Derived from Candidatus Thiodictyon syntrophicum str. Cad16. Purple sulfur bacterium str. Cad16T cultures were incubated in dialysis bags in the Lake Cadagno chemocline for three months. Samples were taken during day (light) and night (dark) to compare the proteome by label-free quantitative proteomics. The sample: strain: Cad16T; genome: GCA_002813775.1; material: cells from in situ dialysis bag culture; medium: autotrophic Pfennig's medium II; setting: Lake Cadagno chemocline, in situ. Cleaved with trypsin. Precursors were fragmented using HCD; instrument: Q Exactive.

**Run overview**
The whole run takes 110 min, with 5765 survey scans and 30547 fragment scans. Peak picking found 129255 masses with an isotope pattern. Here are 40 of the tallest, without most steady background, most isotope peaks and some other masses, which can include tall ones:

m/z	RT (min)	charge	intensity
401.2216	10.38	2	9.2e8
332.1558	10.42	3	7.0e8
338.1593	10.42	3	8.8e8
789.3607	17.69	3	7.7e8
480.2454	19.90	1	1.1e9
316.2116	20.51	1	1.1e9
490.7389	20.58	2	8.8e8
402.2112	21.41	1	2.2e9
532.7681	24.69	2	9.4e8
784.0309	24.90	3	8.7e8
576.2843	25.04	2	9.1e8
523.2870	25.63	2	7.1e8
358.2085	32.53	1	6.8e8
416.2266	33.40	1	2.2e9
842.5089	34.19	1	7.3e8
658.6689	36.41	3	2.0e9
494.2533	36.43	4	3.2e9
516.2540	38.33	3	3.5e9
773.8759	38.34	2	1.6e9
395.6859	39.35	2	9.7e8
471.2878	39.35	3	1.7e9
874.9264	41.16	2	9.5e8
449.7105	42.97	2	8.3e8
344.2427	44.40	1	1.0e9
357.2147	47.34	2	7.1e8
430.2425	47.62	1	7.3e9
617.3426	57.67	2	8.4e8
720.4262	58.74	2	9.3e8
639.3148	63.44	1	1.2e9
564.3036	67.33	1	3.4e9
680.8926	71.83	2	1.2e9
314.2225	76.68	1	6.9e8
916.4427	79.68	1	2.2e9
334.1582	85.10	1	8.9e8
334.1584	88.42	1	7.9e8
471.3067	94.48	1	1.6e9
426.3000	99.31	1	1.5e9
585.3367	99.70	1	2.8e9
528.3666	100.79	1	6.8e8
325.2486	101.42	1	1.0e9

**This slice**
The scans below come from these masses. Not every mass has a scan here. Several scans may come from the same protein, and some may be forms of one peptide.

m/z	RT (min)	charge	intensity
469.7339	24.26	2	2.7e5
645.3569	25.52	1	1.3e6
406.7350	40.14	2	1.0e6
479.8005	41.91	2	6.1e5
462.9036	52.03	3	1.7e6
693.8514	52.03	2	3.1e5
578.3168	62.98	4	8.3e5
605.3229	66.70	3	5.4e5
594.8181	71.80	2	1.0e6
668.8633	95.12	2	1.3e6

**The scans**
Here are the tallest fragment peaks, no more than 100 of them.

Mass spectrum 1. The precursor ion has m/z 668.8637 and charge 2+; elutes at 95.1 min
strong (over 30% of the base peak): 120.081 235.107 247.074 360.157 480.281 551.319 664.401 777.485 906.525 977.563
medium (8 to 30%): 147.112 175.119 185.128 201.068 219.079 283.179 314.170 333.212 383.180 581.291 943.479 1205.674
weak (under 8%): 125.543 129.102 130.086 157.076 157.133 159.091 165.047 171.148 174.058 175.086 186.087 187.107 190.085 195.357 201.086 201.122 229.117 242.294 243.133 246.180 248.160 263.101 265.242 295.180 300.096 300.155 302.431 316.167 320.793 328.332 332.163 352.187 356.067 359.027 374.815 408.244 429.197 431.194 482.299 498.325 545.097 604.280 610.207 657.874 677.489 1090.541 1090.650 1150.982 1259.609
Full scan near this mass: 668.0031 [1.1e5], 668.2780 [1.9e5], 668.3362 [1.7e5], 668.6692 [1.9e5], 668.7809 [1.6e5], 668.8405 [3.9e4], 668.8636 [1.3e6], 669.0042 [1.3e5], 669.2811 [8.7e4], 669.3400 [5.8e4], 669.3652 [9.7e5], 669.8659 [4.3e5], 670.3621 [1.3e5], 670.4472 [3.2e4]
Match: MDIAELLAFSVK [very high, 99%]
Protein: Twitching motility protein PilT (THSYN_20365, A0A2K8UBW8, Candidatus Thiodictyon)
Ions assigned:
F immonium	120.081
y1-H2O	129.102
y1-NH3	130.086
y1	147.112
int IA-CO	157.133
int IA	185.128
int SV	187.107
int AE	201.086
int DI-CO	201.122
a2	219.079
int DI	229.117
int FS	235.107
int EL	243.133
y2	246.180
b2	247.074
int DIA	300.155
int IAE	314.170
a3	332.163
y3	333.212
b3	360.157
int DIAE	429.197
b4	431.194
y4	480.281
y5	551.319
y6	664.401
y7	777.485
y8	906.525
y9	977.563
y10	1090.650
y11	1205.674

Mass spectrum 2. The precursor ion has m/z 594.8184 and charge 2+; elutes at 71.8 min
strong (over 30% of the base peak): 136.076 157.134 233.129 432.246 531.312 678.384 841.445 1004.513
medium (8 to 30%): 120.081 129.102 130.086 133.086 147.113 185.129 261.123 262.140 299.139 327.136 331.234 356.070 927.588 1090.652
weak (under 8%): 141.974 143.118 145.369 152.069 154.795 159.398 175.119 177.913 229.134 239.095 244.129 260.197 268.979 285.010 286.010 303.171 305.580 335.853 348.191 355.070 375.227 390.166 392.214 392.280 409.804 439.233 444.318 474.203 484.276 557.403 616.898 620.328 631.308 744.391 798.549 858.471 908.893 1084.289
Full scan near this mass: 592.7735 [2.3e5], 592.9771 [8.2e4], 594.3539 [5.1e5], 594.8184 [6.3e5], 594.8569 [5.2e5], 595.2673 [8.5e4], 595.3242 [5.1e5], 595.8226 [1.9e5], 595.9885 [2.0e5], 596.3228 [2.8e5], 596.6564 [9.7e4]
Match: ALYYFVGIDK [very high, 99%]
Protein: 3-hydroxyacyl-[acyl-carrier-protein] dehydratase FabZ (fabZ, A0A2K8UCK6, Candidatus Thiodictyon)
Ions assigned:
F immonium	120.081
y1-H2O	129.102
y1-NH3	130.086
Y immonium	136.076
y1	147.113
a2	157.134
b2	185.129
y2-H2O	244.129
y2	262.140
int YY-CO	299.139
int YY	327.136
b3	348.191
y3	375.227
y4	432.246
int YYF	474.203
y5	531.312
y6	678.384
y7	841.445
y8	1004.513

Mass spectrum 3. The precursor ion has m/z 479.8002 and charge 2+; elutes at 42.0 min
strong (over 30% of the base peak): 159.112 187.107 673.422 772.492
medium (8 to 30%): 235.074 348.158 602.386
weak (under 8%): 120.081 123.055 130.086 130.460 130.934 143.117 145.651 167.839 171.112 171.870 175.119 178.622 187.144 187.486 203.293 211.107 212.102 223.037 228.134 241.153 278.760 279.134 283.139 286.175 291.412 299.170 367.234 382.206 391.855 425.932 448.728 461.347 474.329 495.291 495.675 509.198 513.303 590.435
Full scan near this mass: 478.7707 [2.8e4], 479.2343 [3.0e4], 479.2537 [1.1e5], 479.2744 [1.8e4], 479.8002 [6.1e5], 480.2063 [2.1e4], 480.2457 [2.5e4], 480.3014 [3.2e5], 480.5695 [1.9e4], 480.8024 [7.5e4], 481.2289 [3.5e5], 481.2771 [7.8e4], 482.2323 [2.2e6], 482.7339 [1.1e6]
Match: SVVAQTLLK [very high, 99%]
Protein: Twitching motility protein PilT (THSYN_20365, A0A2K8UBW8, Candidatus Thiodictyon)
Ions assigned:
y1-NH3	130.086
int VA-CO	143.117
a2	159.112
int VA	171.112
b2	187.107
b3	286.175
int VAQ	299.170
y4	474.329
y5	602.386
y6	673.422
y7	772.492

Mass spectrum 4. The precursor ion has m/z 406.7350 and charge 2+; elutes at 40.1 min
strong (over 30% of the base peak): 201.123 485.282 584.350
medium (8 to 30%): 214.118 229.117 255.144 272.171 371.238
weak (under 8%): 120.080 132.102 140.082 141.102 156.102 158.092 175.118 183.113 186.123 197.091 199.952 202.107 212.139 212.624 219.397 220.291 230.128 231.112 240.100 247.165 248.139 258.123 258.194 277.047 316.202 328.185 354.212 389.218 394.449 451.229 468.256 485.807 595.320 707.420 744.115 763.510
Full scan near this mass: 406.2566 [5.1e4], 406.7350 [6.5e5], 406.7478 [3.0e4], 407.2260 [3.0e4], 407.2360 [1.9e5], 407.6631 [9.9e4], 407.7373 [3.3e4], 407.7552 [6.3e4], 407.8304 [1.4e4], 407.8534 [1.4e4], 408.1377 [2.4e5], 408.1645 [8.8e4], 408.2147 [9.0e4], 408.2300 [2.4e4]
Match: DIVNVPR [very high, 99%]
Protein: Twitching motility protein PilT (THSYN_20365, A0A2K8UBW8, Candidatus Thiodictyon)
Ions assigned:
y1-NH3	158.092
y1	175.118
int VN-CO	186.123
a2	201.123
int VN	214.118
b2	229.117
y2-NH3	255.144
y2	272.171
b3	328.185
y3-NH3	354.212
y3	371.238
y4-NH3	468.256
y4	485.282
y5	584.350

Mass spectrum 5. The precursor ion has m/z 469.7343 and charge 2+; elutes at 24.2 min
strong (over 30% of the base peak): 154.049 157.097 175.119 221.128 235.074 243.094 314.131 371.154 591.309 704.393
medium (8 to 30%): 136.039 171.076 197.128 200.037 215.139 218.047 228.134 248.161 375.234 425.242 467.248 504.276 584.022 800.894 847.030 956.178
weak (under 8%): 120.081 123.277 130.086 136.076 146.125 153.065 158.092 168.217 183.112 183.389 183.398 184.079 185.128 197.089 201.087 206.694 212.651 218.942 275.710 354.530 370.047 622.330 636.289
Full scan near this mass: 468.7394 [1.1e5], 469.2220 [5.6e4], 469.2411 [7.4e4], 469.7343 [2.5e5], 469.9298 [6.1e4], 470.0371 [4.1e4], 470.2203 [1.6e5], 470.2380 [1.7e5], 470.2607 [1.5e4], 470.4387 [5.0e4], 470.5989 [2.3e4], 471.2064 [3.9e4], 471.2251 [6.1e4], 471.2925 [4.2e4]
Match: SM[+15.9949]LSESLR [very high, 99%]
Protein: Twitching motility protein PilT (THSYN_20365, A0A2K8UBW8, Candidatus Thiodictyon)
Ions assigned:
y1-NH3	158.092
b2-CH4SO	171.076
y1	175.119
b2	235.074
y3	375.234
y4	504.276
y5	591.309
y6	704.393

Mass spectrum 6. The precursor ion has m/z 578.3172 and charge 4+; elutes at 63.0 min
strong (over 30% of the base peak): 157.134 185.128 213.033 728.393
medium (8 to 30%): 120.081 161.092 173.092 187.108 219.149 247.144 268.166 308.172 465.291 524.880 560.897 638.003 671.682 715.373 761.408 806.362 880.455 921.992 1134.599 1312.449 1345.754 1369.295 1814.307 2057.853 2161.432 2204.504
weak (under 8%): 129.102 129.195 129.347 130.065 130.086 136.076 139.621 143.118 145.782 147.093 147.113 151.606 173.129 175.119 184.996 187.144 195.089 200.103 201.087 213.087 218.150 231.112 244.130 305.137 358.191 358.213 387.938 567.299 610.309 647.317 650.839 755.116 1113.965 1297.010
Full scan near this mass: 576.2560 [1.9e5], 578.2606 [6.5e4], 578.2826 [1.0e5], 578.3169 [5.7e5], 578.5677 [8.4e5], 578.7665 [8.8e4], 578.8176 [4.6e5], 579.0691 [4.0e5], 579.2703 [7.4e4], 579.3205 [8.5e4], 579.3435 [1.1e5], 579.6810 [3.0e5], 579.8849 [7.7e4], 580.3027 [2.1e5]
Match: LALTAAETGHLVFGTLHTTSAAK [high, 90%]
Protein: Twitching motility protein PilT (THSYN_20365, A0A2K8UBW8, Candidatus Thiodictyon)
Ions assigned:
F immonium	120.081
y1-H2O	129.102
y1-NH3	130.086
y1	147.113
a2	157.134
b2	185.128
y2	218.150
int TAA	244.130
int GHL	308.172
y7++	358.191
y4-H2O	358.213
y11++	567.299
y19+++	638.003
y20+++	671.682
y7	715.373
y15-H2O++	761.408
y13	1345.754

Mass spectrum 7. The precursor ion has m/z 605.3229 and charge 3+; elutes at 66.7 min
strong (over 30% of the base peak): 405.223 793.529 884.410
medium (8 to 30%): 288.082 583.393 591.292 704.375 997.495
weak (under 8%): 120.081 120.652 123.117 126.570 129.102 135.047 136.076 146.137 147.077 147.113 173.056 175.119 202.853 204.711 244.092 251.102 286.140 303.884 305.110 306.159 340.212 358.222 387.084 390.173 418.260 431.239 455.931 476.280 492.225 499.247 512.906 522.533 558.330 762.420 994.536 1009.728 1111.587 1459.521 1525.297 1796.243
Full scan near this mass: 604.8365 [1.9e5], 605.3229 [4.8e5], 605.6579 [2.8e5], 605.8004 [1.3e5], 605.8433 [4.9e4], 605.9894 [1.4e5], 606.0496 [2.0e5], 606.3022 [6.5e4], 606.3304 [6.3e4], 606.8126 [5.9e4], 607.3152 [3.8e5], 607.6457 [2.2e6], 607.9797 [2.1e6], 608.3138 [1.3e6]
Match: SALREDPDIILVGEMR [high, 90%]
Protein: Twitching motility protein PilT (THSYN_20365, A0A2K8UBW8, Candidatus Thiodictyon)
Ions assigned:
y1	175.119
int VGE	286.140
y2	306.159
y4	492.225
b9++	499.247
y5	591.292
y6	704.375
b8	884.410
b9	997.495

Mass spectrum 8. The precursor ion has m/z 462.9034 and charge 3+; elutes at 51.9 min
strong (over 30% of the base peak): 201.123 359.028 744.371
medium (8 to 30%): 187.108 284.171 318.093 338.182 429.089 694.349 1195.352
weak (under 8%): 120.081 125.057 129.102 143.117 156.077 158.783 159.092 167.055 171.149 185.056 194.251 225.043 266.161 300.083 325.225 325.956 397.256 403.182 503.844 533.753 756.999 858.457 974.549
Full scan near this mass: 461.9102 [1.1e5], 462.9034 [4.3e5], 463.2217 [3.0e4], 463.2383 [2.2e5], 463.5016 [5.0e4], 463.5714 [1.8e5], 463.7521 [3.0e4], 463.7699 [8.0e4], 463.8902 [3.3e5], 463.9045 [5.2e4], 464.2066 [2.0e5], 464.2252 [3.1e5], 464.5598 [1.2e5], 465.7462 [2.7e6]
Match: VDSDLITMDIHK [high, 85%]
Protein: 3-hydroxyacyl-[acyl-carrier-protein] dehydratase FabZ (fabZ, A0A2K8UCK6, Candidatus Thiodictyon)
Ions assigned:
y1-H2O	129.102
a2	187.108
y2-H2O	266.161
y2	284.171
int DSD-H2O	300.083
int DSD	318.093
y3	397.256
b7	744.371

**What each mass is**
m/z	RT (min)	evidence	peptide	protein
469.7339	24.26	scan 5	SM[+15.9949]LSESLR	Twitching motility protein PilT (A0A2K8UBW8)
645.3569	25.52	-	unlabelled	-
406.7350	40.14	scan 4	DIVNVPR	Twitching motility protein PilT (A0A2K8UBW8)
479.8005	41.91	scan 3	SVVAQTLLK	Twitching motility protein PilT (A0A2K8UBW8)
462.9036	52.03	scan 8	VDSDLITMDIHK	fabZ
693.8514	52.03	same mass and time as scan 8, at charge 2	VDSDLITMDIHK	fabZ
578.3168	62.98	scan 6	LALTAAETGHLVFGTLHTTSAAK	Twitching motility protein PilT (A0A2K8UBW8)
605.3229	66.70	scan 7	SALREDPDIILVGEMR	Twitching motility protein PilT (A0A2K8UBW8)
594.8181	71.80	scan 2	ALYYFVGIDK	fabZ
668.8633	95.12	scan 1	MDIAELLAFSVK	Twitching motility protein PilT (A0A2K8UBW8)

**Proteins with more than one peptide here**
- Scans 1, 3, 4, 5, 6 and 7: 6 peptides of Twitching motility protein PilT (THSYN_20365, A0A2K8UBW8, Candidatus Thiodictyon). These scans cover residues 1-12, 117-123, 191-206, 213-235 and 254-270 of its 345 residues.
- Scans 2 and 8: 2 peptides of 3-hydroxyacyl-[acyl-carrier-protein] dehydratase FabZ (fabZ, A0A2K8UCK6, Candidatus Thiodictyon). These scans cover residues 23-34 and 112-121 of its 175 residues.